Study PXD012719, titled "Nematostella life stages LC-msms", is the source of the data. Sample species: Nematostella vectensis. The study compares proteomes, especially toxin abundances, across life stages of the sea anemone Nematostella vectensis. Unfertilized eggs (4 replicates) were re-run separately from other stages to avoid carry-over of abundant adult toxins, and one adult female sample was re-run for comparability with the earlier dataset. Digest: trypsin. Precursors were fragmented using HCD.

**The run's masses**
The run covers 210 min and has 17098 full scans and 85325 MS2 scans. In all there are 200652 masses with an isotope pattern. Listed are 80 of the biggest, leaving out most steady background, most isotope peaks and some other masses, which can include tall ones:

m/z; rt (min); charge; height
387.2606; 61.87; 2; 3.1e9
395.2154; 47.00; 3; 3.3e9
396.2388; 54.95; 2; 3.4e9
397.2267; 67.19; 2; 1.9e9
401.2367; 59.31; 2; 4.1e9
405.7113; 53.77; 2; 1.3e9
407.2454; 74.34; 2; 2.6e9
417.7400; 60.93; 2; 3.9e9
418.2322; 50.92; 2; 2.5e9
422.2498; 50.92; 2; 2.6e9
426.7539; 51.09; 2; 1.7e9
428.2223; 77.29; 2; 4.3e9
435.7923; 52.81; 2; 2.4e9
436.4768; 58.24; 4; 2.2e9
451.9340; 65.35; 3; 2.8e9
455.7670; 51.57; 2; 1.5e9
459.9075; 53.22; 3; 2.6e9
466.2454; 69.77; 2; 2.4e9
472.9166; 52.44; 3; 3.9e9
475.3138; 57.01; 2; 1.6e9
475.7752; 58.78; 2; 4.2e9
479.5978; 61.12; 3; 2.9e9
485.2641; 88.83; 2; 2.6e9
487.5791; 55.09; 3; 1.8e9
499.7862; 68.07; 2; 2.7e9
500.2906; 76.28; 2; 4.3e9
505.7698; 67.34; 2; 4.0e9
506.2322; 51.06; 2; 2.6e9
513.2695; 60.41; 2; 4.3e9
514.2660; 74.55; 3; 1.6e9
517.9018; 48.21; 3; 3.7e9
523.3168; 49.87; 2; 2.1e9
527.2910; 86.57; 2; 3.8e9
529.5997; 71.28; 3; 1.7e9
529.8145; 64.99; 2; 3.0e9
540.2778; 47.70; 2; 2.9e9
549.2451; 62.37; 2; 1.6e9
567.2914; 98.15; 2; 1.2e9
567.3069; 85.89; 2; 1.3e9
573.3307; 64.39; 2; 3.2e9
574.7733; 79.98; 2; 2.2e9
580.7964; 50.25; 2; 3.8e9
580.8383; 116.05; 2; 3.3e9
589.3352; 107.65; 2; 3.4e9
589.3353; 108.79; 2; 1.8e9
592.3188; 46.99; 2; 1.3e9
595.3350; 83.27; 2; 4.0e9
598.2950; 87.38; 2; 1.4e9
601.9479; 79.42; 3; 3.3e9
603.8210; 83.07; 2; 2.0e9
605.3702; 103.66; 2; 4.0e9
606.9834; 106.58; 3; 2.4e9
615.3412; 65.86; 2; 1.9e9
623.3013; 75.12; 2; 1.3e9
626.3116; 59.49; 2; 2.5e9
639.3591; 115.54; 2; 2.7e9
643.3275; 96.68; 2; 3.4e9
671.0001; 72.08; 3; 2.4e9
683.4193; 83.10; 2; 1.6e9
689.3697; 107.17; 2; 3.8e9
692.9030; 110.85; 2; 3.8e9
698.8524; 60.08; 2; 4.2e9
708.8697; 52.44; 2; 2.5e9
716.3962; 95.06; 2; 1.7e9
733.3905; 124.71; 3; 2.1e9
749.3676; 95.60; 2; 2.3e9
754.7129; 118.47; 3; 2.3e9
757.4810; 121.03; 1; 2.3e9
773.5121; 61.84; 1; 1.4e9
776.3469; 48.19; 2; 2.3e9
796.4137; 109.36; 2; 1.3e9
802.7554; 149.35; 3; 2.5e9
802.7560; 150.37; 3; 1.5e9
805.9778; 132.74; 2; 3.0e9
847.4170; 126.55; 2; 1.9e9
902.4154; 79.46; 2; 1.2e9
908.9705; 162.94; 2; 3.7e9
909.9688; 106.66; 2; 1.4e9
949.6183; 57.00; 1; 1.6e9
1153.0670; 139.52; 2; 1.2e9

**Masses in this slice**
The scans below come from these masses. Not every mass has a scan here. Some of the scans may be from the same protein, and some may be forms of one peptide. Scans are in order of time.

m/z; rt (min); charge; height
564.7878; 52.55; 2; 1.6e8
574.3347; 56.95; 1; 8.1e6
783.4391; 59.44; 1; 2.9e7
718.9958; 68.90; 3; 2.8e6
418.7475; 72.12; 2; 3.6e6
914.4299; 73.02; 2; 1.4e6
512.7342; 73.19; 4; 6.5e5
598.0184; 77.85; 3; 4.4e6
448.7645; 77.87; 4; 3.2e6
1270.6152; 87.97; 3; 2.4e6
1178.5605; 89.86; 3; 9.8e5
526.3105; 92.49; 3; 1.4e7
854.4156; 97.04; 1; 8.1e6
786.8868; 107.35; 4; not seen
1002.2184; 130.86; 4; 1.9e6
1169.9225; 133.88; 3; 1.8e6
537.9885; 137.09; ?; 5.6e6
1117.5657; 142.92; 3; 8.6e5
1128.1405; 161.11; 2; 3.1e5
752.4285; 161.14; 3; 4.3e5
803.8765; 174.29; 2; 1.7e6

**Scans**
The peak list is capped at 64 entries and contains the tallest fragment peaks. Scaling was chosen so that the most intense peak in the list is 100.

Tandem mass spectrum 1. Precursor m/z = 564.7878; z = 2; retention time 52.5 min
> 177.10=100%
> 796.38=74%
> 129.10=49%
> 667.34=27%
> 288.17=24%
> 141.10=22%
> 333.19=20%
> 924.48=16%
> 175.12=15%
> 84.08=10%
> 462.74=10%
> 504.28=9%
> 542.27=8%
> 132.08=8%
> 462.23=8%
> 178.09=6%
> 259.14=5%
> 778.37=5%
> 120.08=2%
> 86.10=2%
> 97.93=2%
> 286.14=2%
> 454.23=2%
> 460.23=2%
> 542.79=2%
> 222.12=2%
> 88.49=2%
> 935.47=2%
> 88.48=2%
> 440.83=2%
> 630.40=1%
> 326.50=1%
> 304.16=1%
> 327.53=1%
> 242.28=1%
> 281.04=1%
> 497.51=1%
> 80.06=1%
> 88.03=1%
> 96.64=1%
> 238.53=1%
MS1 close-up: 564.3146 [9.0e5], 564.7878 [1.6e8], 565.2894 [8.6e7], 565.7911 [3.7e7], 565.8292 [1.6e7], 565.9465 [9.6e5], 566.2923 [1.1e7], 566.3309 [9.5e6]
Best candidate: no confident match

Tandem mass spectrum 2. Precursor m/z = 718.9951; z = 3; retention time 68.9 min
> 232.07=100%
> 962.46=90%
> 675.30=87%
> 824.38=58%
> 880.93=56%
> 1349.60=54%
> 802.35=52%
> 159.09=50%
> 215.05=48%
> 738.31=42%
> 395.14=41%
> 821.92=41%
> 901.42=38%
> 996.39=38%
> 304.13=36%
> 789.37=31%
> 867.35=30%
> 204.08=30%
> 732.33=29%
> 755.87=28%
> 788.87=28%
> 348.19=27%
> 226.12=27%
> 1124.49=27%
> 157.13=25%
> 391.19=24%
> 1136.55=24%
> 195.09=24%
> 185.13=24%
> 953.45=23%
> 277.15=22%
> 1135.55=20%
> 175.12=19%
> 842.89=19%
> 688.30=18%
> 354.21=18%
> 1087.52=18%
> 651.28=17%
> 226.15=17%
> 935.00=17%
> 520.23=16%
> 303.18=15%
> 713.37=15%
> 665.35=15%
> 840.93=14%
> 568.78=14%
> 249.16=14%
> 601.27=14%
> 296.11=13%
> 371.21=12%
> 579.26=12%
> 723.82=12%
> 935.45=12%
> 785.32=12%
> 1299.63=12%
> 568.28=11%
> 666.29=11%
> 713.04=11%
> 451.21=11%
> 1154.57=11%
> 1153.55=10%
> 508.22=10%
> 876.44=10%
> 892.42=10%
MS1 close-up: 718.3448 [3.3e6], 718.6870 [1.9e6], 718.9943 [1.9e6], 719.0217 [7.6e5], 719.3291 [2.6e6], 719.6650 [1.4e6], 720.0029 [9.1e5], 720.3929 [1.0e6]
Best candidate: AC(cam)YLALNPQKEESMESER - 99%
Annotation: b_2 232.07; y_16++ 962.46; y_11++ 675.30; y_14++ 824.38; y_15++ 880.93; y_11 1349.60; y_6 738.31; b_3 395.14; y_8 996.39; y_13++ M+1 789.37; y_7 867.35; a_2 204.08; y_12++ 732.33; y_13++ 788.87; internal YLA 348.19; internal PQ 226.12; y_9 1124.49; internal LA-CO 157.13; y_3 391.19; internal LA 185.13; y_16-H2O++ 953.45; internal YL 277.15; y_1 175.12; internal PQK 354.21; y_5 651.28; y_4 520.23; internal YL-CO 249.16; b_5 579.26; y_12-NH3++ 723.82; b_4 508.22

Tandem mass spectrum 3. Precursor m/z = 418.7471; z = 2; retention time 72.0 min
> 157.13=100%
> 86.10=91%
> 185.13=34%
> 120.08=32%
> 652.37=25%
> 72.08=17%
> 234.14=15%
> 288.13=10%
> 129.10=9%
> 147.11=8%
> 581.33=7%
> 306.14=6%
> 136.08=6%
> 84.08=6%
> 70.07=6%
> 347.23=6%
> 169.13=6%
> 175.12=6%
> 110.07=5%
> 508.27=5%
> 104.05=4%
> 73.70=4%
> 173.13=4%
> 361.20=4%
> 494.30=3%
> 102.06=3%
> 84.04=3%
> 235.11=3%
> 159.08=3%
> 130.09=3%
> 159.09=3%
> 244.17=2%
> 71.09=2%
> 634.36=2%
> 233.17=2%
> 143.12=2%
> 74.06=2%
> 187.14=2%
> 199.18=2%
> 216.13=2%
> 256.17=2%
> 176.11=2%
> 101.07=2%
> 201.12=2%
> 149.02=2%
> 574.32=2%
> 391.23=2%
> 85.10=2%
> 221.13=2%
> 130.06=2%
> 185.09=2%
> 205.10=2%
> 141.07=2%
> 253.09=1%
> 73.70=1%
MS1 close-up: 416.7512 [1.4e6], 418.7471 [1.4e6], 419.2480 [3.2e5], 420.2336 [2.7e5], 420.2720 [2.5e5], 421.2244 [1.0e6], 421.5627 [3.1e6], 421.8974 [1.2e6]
Best candidate: ALASFLSK - 99%
Annotation: a_2 157.13; L/I immonium 86.10; b_2 185.13; F immonium 120.08; y_6 652.37; y_2 234.14; internal ASF-H2O 288.13; y_1-H2O 129.10; y_1 147.11; y_5 581.33; internal ASF 306.14; K-NH3 immonium 84.08; y_3 347.23; internal LS-CO 173.13; y_4 494.30; internal SF 235.11; internal AS 159.08; y_1-NH3 130.09; y_6-H2O 634.36; y_2-H2O 216.13; b_3 256.17; internal LS 201.12; internal AS-H2O 141.07

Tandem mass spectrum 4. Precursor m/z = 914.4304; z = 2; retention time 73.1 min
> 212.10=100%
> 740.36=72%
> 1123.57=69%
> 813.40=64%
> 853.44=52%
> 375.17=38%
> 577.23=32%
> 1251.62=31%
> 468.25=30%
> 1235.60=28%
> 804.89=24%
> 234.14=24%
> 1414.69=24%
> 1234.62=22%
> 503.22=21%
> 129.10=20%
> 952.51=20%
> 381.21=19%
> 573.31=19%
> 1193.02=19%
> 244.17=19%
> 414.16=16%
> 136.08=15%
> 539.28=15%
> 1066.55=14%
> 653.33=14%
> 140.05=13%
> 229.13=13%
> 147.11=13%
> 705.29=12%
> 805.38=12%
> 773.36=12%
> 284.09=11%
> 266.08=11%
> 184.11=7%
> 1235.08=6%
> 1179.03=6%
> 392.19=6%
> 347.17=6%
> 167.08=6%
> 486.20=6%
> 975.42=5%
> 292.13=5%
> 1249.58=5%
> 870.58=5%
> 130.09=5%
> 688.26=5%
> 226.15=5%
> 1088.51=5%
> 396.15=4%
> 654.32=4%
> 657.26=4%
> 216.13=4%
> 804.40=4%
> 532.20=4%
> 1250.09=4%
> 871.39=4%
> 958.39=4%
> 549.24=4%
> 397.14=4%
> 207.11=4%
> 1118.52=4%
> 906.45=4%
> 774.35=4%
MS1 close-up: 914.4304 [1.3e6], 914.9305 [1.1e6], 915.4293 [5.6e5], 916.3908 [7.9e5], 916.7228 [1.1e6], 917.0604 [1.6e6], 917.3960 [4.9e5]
Best candidate: SDPNYQGNVISNASFSK - 99%
Annotation: internal PN 212.10; y_7 740.36; y_11 1123.57; y_15++ 813.40; y_8 853.44; internal PNY 375.17; b_5 577.23; y_12 1251.62; y_4 468.25; y_15-NH3++ 804.89; y_2 234.14; y_13 1414.69; y_12-NH3 1234.62; internal PNYQ 503.22; y_1-H2O 129.10; y_9 952.51; y_3 381.21; b_4 414.16; Y immonium 136.08; y_5 539.28; y_10 1066.55; y_6 653.33; y_1 147.11; b_6 705.29; internal PN-CO 184.11; b_9 975.42; internal YQ 292.13; y_1-NH3 130.09; b_6-NH3 688.26; b_10 1088.51; b_4-H2O 396.15; y_2-H2O 216.13; y_15-H2O++ 804.40; b_9-NH3 958.39; b_4-NH3 397.14

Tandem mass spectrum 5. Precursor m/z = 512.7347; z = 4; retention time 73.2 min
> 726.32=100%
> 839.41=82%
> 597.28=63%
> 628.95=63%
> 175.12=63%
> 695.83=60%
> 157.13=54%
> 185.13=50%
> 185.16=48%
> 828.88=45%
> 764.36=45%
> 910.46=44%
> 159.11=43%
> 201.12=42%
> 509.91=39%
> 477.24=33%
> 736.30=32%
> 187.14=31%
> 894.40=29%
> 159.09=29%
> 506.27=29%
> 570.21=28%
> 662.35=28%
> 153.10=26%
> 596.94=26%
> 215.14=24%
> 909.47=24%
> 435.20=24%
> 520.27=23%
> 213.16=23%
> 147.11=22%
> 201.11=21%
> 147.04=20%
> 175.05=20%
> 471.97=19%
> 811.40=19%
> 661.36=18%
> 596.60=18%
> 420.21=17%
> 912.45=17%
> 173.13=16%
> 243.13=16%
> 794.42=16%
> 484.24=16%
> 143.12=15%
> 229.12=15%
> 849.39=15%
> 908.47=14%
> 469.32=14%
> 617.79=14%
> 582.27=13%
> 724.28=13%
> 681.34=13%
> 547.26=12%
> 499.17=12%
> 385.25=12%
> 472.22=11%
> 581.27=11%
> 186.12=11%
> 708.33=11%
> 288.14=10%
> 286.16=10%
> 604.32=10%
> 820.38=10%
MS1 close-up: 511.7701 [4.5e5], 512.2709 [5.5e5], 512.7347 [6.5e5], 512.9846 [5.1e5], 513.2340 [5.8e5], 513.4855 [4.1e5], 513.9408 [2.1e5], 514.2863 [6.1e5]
Best candidate: YPMEHGVIRDWNDMER - 95%
Annotation: y_15+++ 628.95; y_1 175.12; y_11++ 695.83; y_13++ 828.88; y_12++ 764.36; y_12+++ 509.91; y_14++ 894.40; W immonium 159.09; y_3 435.20; y_15++++ 471.97; y_14+++ 596.60; y_9++ 617.79; y_15++++ M+1 472.22

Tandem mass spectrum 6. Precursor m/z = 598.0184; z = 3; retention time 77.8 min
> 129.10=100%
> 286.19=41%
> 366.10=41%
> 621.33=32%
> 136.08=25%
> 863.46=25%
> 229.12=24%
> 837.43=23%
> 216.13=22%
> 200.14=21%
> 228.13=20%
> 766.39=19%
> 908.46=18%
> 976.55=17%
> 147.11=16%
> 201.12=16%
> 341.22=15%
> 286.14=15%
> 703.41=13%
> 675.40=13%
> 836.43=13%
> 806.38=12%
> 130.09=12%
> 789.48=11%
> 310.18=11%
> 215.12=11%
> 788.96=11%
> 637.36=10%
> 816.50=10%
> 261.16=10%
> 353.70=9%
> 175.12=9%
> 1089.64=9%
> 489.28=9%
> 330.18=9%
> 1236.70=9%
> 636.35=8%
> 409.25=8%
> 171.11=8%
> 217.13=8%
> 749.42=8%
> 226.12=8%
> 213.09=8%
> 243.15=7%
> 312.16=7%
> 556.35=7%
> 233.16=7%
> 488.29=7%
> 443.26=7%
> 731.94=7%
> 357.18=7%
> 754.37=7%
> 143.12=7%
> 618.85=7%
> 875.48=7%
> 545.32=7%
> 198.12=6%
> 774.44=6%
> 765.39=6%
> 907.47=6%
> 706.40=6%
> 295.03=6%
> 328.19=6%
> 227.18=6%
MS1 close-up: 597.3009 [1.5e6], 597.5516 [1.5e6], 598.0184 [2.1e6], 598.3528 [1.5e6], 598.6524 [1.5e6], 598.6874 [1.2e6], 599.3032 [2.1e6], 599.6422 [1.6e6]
Best candidate: SKNILFIINKPDVYK - 99%
Annotation: y_1-H2O 129.10; y_5 621.33; Y immonium 136.08; y_7 863.46; b_2 216.13; y_8 976.55; y_1 147.11; internal NIL 341.22; b_6 703.41; y_11++ 675.40; y_1-NH3 130.09; y_2 310.18; y_13++ 788.96; b_7 816.50; y_9 1089.64; b_3 330.18; y_10 1236.70; y_3 409.25; y_6 749.42; internal PDV 312.16; b_5 556.35; internal NILF 488.29; b_4 443.26; y_12++ 731.94; y_10++ 618.85; y_9++ 545.32; b_2-H2O 198.12
Another precursor seems to contribute: ADVAAEFINSR (2+, m/z 596.80): y_1 175.12; b_3 286.14; b_4 357.18; y_5 636.35; y_6 765.39; y_7 836.43; y_8 907.47

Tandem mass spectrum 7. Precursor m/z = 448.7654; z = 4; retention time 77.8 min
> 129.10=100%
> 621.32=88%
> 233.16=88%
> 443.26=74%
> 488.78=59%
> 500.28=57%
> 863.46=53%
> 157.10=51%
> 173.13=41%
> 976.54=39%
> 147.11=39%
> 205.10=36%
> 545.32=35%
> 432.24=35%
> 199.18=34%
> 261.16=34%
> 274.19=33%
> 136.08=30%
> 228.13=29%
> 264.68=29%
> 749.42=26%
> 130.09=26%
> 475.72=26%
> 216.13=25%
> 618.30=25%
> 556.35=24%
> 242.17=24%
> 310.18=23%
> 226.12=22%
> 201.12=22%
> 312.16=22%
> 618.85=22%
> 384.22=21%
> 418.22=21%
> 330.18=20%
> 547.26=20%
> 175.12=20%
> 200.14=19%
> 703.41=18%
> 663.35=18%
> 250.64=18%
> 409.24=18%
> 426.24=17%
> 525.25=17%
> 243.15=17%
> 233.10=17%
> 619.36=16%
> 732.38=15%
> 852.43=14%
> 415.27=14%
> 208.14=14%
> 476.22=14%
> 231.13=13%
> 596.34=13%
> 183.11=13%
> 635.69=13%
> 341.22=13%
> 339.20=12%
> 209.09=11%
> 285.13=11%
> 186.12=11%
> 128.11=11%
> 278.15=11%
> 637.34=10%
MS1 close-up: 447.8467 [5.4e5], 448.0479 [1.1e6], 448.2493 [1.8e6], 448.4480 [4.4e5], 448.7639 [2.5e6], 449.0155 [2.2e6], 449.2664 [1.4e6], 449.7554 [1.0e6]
Same neutral mass as scan 6, at another charge and at about the same time. The peaks in common include that scan's y_2, y_3, y_5, y_6, y_7, y_8, y_9++ and y_10++.
Best candidate: SKNILFIINKPDVYK - 99%
Annotation: y_1-H2O 129.10; y_5 621.32; b_4 443.26; y_8++ 488.78; y_7 863.46; y_8 976.54; y_1 147.11; y_9++ 545.32; y_7++ 432.24; Y immonium 136.08; y_6 749.42; y_1-NH3 130.09; b_2 216.13; b_5 556.35; y_2 310.18; internal PDV 312.16; y_10++ 618.85; b_3 330.18; b_6 703.41; y_3 409.24; b_4-NH3 426.24; a_4 415.27; internal NIL 341.22

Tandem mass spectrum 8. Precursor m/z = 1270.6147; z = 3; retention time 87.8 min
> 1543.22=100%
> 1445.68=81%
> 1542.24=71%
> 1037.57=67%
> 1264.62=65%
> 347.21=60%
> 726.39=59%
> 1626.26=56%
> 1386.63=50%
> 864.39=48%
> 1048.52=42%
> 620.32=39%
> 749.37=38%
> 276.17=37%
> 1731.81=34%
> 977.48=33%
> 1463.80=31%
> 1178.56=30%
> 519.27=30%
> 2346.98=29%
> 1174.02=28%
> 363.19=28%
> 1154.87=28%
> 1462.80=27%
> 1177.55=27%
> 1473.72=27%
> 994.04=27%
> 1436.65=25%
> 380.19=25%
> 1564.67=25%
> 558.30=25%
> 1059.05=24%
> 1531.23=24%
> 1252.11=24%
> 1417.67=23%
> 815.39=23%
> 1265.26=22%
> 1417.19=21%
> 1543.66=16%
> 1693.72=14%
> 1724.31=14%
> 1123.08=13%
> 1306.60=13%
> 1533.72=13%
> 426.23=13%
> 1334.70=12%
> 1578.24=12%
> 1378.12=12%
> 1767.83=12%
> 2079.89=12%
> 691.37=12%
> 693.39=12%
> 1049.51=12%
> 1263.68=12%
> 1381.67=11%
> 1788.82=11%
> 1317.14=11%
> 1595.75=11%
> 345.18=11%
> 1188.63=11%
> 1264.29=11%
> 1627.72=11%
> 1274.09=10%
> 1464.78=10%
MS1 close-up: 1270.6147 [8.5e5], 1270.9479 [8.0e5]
Best candidate: FKAPNPAPTIPEAKPAVEQEEEEEEAIDETGVESK via the M+1 peak - 99%
Annotation: y_28++ 1542.24; b_10 1037.57; parent-NH3+++ 1264.62; b_3 347.21; b_7 726.39; y_30++ 1626.26; y_25++ 1386.63; y_8 864.39; y_10 1048.52; y_6 620.32; y_7 749.37; b_2 276.17; y_32++ 1731.81; y_9 977.48; b_14 M+1 1463.80; y_33+++ 1178.56; y_5 519.27; y_21++ 1174.02; y_3 363.19; y_32+++ 1154.87; b_14 1462.80; y_11 1177.55; b_19++ 994.04; internal APNP 380.19; y_14 1564.67; b_5 558.30; b_23++ 1252.11; y_15 1693.72; b_21++ 1123.08; y_12 1306.60; y_28-NH3++ 1533.72; internal PEAK 426.23; b_13 1334.70; y_25-NH3++ 1378.12; y_18 2079.89; b_12 1263.68; y_3-H2O 345.18; parent-H2O+++ 1264.29

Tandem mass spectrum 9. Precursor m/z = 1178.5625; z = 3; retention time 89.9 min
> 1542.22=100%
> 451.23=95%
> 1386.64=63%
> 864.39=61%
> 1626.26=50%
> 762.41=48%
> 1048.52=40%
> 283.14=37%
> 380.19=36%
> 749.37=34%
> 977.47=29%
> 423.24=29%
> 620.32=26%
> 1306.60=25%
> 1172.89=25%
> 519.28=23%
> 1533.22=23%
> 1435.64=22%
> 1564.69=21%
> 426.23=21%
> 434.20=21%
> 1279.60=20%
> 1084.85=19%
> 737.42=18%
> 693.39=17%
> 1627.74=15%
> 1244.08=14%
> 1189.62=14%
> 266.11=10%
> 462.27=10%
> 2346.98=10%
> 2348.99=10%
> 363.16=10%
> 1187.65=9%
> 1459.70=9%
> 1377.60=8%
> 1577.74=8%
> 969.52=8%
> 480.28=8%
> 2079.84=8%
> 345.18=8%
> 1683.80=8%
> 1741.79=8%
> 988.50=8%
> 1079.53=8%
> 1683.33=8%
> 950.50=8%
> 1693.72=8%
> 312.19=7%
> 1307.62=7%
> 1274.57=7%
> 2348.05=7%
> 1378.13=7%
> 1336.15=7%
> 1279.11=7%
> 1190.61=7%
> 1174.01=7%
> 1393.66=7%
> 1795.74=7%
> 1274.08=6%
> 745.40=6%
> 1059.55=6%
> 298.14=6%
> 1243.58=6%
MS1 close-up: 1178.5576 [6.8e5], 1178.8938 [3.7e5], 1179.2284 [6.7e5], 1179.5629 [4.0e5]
Best candidate: APNPAPTIPEAKPAVEQEEEEEEAIDETGVESK - 99%
Annotation: y_28++ 1542.22; b_5 451.23; y_25++ 1386.64; y_8 864.39; y_30++ 1626.26; b_8 762.41; y_10 1048.52; b_3 283.14; b_4 380.19; y_7 749.37; y_9 977.47; a_5 423.24; y_6 620.32; y_12 1306.60; parent-NH3+++ 1172.89; y_5 519.28; y_28-H2O++ 1533.22; y_13 1435.64; y_14 1564.69; internal PEAK 426.23; b_5-NH3 434.20; b_24++ M+1 1279.60; b_23++ M+1 1244.08; b_3-NH3 266.11; b_4-NH3 363.16; b_12 1187.65; y_25-H2O++ 1377.60; y_29++ 1577.74; internal PAPTI 480.28; y_18 2079.84; y_3-H2O 345.18; b_10 988.50; y_15 1693.72; internal PTI 312.19; y_25-NH3++ 1378.13; b_24++ 1279.11; y_21++ 1174.01; b_8-NH3 745.40; b_11 1059.55; internal PEA 298.14; b_23++ 1243.58

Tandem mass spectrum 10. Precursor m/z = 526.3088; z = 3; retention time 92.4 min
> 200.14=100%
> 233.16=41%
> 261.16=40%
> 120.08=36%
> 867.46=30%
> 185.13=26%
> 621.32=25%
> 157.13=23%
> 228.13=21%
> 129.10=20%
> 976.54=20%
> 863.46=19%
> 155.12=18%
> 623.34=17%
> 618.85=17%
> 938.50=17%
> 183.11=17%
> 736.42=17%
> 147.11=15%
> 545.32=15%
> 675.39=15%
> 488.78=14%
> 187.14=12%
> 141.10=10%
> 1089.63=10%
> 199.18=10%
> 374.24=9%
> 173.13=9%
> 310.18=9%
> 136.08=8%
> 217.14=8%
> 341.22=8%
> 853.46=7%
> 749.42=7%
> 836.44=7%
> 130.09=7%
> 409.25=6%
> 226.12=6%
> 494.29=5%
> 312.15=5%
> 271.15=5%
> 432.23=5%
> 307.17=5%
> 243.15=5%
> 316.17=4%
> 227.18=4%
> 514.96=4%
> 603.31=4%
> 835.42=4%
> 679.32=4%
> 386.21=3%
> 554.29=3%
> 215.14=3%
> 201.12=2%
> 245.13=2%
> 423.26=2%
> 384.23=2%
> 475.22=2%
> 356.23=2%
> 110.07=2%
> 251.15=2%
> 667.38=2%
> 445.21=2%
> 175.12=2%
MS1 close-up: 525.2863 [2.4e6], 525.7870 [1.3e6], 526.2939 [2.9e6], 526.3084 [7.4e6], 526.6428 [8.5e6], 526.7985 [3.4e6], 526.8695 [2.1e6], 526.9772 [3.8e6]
Against scan 7, this peptide measures about 215.13 Da lighter. Recurring here: that scan's y_5, y_6, y_7, y_7++, y_8, y_8++, y_9++ and y_10++. Moved by the same mass: that scan's b_4 to 228.13 (b_2 here), b_5 to 341.22 (b_3 here).
Best candidate: NILFIINKPDVYK - 99%
Annotation: a_2 200.14; internal LF-CO 233.16; internal LF 261.16; F immonium 120.08; y_5 621.32; b_2 228.13; y_1-H2O 129.10; y_8 976.54; y_7 863.46; y_10++ 618.85; y_1 147.11; y_9++ 545.32; y_11++ 675.39; y_8++ 488.78; y_9 1089.63; internal IL-CO 199.18; internal ILF 374.24; y_2 310.18; Y immonium 136.08; b_3 341.22; y_6 749.42; y_1-NH3 130.09; y_3 409.25; internal PDV 312.15; y_7++ 432.23; internal NK 243.15; internal IL 227.18; y_5-H2O 603.31; internal PDVY 475.22; internal INK 356.23

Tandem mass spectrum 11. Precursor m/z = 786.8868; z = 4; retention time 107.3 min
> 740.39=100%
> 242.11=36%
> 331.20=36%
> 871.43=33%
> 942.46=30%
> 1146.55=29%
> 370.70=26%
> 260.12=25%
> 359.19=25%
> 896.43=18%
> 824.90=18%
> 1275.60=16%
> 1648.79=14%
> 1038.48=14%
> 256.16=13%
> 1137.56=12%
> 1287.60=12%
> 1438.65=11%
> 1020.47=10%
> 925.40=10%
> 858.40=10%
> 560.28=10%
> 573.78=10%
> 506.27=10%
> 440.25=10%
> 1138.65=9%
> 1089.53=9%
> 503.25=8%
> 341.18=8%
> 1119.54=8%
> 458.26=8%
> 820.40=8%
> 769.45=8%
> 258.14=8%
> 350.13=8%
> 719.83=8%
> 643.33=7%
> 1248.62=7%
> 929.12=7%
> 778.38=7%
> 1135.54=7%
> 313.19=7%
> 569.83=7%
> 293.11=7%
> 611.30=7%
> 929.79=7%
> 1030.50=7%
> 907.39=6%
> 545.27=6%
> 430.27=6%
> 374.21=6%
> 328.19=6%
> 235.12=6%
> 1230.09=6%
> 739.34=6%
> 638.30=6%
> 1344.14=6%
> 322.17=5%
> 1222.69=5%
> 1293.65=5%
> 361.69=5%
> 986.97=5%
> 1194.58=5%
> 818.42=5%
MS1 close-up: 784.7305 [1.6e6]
Best candidate: TTGVVLDAGDGVSHSVPIYEGFAMPHSIMR via the M+1 peak - 90%
Annotation: y_6 740.39; b_3-H2O 242.11; a_4 331.20; y_7 871.43; y_8 942.46; y_10 1146.55; y_6++ 370.70; b_3 260.12; b_4 359.19; y_14++ 824.90; y_11 1275.60; y_14 1648.79; internal GVV 256.16; y_12 1438.65; y_24+++ 858.40; y_10++ 573.78; y_4 506.27; b_5-H2O 440.25; y_9 1089.53; internal PIYE 503.25; b_4-H2O 341.18; b_5 458.26; internal TGV 258.14; internal YEG 350.13; y_12++ 719.83; y_5 643.33; y_26+++ 929.12; internal YE 293.11; y_9++ 545.27; a_5 430.27; internal PIY 374.21; internal VLD 328.19; internal PH 235.12; y_11++ 638.30; y_5++ 322.17; y_6-H2O++ 361.69

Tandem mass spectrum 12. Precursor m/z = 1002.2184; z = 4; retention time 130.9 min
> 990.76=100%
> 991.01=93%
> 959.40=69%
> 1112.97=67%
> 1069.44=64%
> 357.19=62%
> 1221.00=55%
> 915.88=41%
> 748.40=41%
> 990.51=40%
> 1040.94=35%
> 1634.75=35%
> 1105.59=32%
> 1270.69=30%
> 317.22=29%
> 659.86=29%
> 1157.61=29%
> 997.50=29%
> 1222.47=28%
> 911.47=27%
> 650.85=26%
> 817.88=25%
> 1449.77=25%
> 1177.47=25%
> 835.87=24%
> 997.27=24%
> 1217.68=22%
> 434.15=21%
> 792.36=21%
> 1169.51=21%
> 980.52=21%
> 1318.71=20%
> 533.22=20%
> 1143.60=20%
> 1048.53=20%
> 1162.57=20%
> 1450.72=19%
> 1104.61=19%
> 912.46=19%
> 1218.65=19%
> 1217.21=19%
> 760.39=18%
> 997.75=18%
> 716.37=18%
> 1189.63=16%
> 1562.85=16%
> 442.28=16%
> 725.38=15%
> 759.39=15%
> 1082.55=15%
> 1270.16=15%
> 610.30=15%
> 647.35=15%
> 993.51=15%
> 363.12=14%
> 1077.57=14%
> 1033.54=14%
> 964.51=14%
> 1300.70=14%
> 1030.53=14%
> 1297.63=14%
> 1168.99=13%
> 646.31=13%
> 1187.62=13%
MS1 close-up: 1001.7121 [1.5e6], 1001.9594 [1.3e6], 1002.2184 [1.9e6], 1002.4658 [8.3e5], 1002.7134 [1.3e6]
Best candidate: LGWIEGPTHLLTMLSESGYSC(cam)SGGC(cam)FNHYTGC(cam)IIGK via the M+3 peak - 99%
Annotation: y_17++ 959.40; y_20++ 1112.97; y_19++ 1069.44; b_3 357.19; y_22++ 1221.00; y_16++ 915.88; y_7 748.40; y_18++ 1040.94; y_3 317.22; b_12++ 659.86; y_8 911.47; b_12-H2O++ 650.85; b_13 1449.77; y_21++ 1177.47; y_15++ 835.87; b_11 1217.68; y_14++ 792.36; b_12 1318.71; y_9 1048.53; y_10 1162.57; b_10 1104.61; b_13-H2O++ 716.37; b_14 1562.85; b_13++ 725.38; y_6 647.35; b_12-H2O 1300.70; y_9-H2O 1030.53; y_21-NH3++ 1168.99; y_11-H2O++ 646.31

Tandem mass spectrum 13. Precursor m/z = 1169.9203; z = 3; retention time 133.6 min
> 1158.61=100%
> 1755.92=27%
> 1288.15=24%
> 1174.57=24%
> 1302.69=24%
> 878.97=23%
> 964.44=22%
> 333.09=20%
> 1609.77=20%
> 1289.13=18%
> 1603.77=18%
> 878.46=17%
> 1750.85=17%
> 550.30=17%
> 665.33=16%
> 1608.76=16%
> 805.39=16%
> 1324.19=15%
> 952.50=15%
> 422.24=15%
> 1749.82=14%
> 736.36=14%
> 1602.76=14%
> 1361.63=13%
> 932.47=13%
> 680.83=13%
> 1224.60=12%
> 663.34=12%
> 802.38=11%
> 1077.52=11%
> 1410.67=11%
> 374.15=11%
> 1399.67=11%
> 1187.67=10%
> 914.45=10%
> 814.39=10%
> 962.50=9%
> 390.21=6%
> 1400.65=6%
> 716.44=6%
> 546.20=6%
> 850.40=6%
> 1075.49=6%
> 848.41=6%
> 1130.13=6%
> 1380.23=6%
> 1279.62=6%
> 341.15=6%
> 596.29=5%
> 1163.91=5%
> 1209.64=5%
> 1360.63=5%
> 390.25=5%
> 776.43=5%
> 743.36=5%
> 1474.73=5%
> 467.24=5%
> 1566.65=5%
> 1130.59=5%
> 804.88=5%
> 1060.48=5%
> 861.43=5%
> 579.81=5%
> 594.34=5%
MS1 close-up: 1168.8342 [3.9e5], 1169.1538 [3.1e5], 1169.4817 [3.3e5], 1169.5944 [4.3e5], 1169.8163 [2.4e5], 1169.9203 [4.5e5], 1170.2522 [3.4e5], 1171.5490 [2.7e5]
Best candidate: YFRPSGGYFVWLEFPENIDTQELLNVSKR via the M+3 peak - 70% or YFRPSGGYFVWLEFPEN(deam)IDTQELLNVSKR via the M+2 peak - 20%
The extra dalton could be deamidation or an isotope peak.
Annotation (best match): y_15 1755.92; b_10 1174.57; y_11 1302.69; y_15++ M+1 878.97; b_13 M+1 1603.77; y_15++ 878.46; b_14 1749.82; b_13 1602.76; b_11 M+1 1361.63; b_11++ 680.83; y_10 1187.67; internal LEF 390.21; y_6 716.44; b_9 1075.49; internal PEN 341.15; internal YFVW 596.29; b_11 1360.63; y_3 390.25; b_3 467.24; y_10++ 594.34

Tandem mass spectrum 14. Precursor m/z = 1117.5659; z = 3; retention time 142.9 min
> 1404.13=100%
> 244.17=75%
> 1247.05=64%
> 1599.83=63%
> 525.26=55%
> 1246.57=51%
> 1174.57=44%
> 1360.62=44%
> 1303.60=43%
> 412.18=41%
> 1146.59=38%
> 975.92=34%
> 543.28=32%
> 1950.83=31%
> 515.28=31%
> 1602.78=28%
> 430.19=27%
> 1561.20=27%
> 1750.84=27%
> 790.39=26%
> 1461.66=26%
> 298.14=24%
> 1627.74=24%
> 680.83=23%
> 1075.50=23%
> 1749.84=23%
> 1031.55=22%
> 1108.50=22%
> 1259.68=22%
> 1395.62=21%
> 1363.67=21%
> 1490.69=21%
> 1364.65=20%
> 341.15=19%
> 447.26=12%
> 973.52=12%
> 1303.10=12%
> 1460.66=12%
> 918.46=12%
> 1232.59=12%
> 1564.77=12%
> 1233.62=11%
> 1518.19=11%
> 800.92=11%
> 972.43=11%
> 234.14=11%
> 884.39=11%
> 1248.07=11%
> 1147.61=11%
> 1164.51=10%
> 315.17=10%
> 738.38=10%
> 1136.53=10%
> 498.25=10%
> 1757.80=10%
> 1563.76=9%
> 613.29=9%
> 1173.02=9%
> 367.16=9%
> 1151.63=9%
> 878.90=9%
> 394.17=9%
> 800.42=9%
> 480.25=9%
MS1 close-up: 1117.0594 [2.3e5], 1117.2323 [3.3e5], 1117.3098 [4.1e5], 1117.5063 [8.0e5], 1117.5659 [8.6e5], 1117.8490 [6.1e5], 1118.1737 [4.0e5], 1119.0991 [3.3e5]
Best candidate: YFRPSGGYFVWLEFPENIDTQELLNVSK via the M+2 peak - 90%
Annotation: y_14 1599.83; b_10 1174.57; y_10 1146.59; b_13 1602.78; b_14 M+1 1750.84; b_11++ 680.83; b_9 1075.50; b_14 1749.84; y_11 1259.68; y_4 447.26; y_14++ M+1 800.92; y_2 234.14; y_14++ 800.42

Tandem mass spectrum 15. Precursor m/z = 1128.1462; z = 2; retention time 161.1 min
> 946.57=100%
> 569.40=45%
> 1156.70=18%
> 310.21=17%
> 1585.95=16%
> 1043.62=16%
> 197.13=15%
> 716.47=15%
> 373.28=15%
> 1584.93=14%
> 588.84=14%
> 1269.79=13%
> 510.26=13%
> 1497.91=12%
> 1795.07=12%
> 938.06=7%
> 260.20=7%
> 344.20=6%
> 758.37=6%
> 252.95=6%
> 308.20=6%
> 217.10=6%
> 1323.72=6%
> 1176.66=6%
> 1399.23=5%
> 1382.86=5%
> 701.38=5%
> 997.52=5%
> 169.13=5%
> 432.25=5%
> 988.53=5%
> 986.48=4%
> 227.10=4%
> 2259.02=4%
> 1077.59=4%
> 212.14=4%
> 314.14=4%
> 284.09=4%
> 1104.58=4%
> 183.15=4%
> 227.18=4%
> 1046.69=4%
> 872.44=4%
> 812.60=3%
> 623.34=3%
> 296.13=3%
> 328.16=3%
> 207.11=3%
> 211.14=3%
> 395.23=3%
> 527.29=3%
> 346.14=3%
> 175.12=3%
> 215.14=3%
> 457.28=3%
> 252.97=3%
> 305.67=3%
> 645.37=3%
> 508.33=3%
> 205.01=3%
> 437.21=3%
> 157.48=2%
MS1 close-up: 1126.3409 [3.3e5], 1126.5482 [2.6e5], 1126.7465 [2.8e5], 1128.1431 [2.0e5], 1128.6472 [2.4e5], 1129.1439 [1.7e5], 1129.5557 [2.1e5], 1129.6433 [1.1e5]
Best candidate: FSEPPLSDLLLNNVFPVLIK - 90%
Annotation: y_17++ 946.57; y_5 569.40; y_10 1156.70; internal PVL 310.21; y_14 M+1 1585.95; y_9 1043.62; internal PV 197.13; y_6 716.47; y_3 373.28; y_14 1584.93; y_11 1269.79; internal PPLSD 510.26; y_13 1497.91; y_16 1795.07; y_17-NH3++ 938.06; y_2 260.20; internal VFP 344.20; b_7 758.37; internal PPL 308.20; b_2-H2O 217.10; y_12 1382.86; internal PV-CO 169.13; b_9 986.48; internal EP 227.10; internal PL-CO 183.15; internal LL 227.18; internal PPLSDL 623.34; internal NNV 328.16; a_2 207.11; internal PL 211.14; b_3-H2O 346.14; internal FPVL 457.28

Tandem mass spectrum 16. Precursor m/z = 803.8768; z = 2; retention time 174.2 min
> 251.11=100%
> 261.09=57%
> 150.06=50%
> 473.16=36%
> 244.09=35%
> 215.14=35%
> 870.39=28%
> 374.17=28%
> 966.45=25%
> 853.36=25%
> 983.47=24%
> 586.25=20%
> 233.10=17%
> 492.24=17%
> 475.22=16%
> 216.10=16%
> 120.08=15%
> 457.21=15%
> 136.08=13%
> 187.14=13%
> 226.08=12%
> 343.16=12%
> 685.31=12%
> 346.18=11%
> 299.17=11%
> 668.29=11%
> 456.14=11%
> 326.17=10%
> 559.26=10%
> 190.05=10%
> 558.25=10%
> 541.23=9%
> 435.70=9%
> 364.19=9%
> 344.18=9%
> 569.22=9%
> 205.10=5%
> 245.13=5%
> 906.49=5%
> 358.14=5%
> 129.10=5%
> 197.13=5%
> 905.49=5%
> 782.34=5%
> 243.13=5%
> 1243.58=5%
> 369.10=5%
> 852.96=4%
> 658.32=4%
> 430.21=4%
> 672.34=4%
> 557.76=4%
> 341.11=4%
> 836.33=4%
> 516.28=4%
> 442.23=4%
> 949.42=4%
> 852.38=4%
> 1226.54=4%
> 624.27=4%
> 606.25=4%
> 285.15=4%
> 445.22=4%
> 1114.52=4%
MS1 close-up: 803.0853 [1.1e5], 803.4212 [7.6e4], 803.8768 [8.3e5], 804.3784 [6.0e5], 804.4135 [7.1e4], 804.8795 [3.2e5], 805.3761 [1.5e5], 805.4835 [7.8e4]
Best candidate: NENDIVNAIMELTM - 99%
Annotation: y_2 251.11; internal ME 261.09; y_1 150.06; b_4 473.16; b_2 244.09; internal LT 215.14; b_8 870.39; internal IME 374.17; b_9-NH3 966.45; b_8-NH3 853.36; b_9 983.47; b_5 586.25; y_2-H2O 233.10; y_4-H2O 475.22; a_2 216.10; internal LT-CO 187.14; b_2-H2O 226.08; internal NDI 343.16; b_6 685.31; y_3-H2O 346.18; internal NAI 299.17; b_6-NH3 668.29; b_4-NH3 456.14; internal ELT-H2O 326.17; a_5 558.25; y_3 364.19; internal ELT 344.18; b_5-NH3 569.22; internal IM 245.13; b_3 358.14; internal LT-H2O 197.13; b_7-NH3 782.34; internal EL 243.13; b_11 1243.58; internal NAIM 430.21; b_3-NH3 341.11; internal NDIV 442.23; b_8-H2O 852.38; b_11-NH3 1226.54; y_5 624.27; internal VNA 285.15; b_10 1114.52

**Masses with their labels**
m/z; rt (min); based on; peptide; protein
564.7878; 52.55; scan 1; unlabelled; -
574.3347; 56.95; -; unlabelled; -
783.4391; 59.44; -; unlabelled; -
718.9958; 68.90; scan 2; AC(cam)YLALNPQKEESMESER; Beta-centractin (A7RID7)
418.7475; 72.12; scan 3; ALASFLSK; Aminotransferase class I/classII large domain-containing protein (A7SL40)
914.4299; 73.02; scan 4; SDPNYQGNVISNASFSK; Aminotransferase class I/classII large domain-containing protein (A7SL40)
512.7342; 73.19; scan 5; YPMEHGVIRDWNDMER; Beta-centractin (A7RID7)
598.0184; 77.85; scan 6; SKNILFIINKPDVYK; NAC-A/B domain-containing protein (A7RRQ8)
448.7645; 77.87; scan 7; SKNILFIINKPDVYK; NAC-A/B domain-containing protein (A7RRQ8)
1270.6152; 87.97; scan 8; FKAPNPAPTIPEAKPAVEQEEEEEEAIDETGVESK via the M+1 peak; NAC-A/B domain-containing protein (A7RRQ8)
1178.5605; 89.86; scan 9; APNPAPTIPEAKPAVEQEEEEEEAIDETGVESK; NAC-A/B domain-containing protein (A7RRQ8)
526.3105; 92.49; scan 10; NILFIINKPDVYK; NAC-A/B domain-containing protein (A7RRQ8)
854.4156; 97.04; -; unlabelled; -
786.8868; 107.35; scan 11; TTGVVLDAGDGVSHSVPIYEGFAMPHSIMR via the M+1 peak; Beta-centractin (A7RID7)
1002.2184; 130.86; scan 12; LGWIEGPTHLLTMLSESGYSC(cam)SGGC(cam)FNHYTGC(cam)IIGK via the M+3 peak; Aminotransferase class I/classII large domain-containing protein (A7SL40)
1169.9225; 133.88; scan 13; YFRPSGGYFVWLEFPENIDTQELLNVSKR via the M+3 peak (uncertain); Aminotransferase class I/classII large domain-containing protein (A7SL40)
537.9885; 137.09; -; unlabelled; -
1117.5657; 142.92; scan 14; YFRPSGGYFVWLEFPENIDTQELLNVSK via the M+2 peak; Aminotransferase class I/classII large domain-containing protein (A7SL40)
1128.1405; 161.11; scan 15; FSEPPLSDLLLNNVFPVLIK; Importin 9 (A7S6X2)
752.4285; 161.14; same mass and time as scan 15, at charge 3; FSEPPLSDLLLNNVFPVLIK; Importin 9 (A7S6X2)
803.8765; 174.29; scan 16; NENDIVNAIMELTM; NAC-A/B domain-containing protein (A7RRQ8)

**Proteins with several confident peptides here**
- Scans 2, 5 and 11: 3 peptides of Beta-centractin (NEMVEDRAFT_v1g159077, A7RID7). These scans cover residues 73-88, 153-182 and 221-238 of its 376 residues.
- Scans 3, 4, 12, 13 and 14: 5 peptides of Aminotransferase class I/classII large domain-containing protein (NEMVEDRAFT_v1g171781, A7SL40). These scans cover residues 66-73, 231-247, 255-290 and 328-356 of its 407 residues.
- Scans 6, 7, 8, 9, 10 and 16: 5 peptides of NAC-A/B domain-containing protein (NEMVEDRAFT_v1g240229, A7RRQ8). These scans cover residues 89-103, 133-167 and 190-203 of its 203 residues.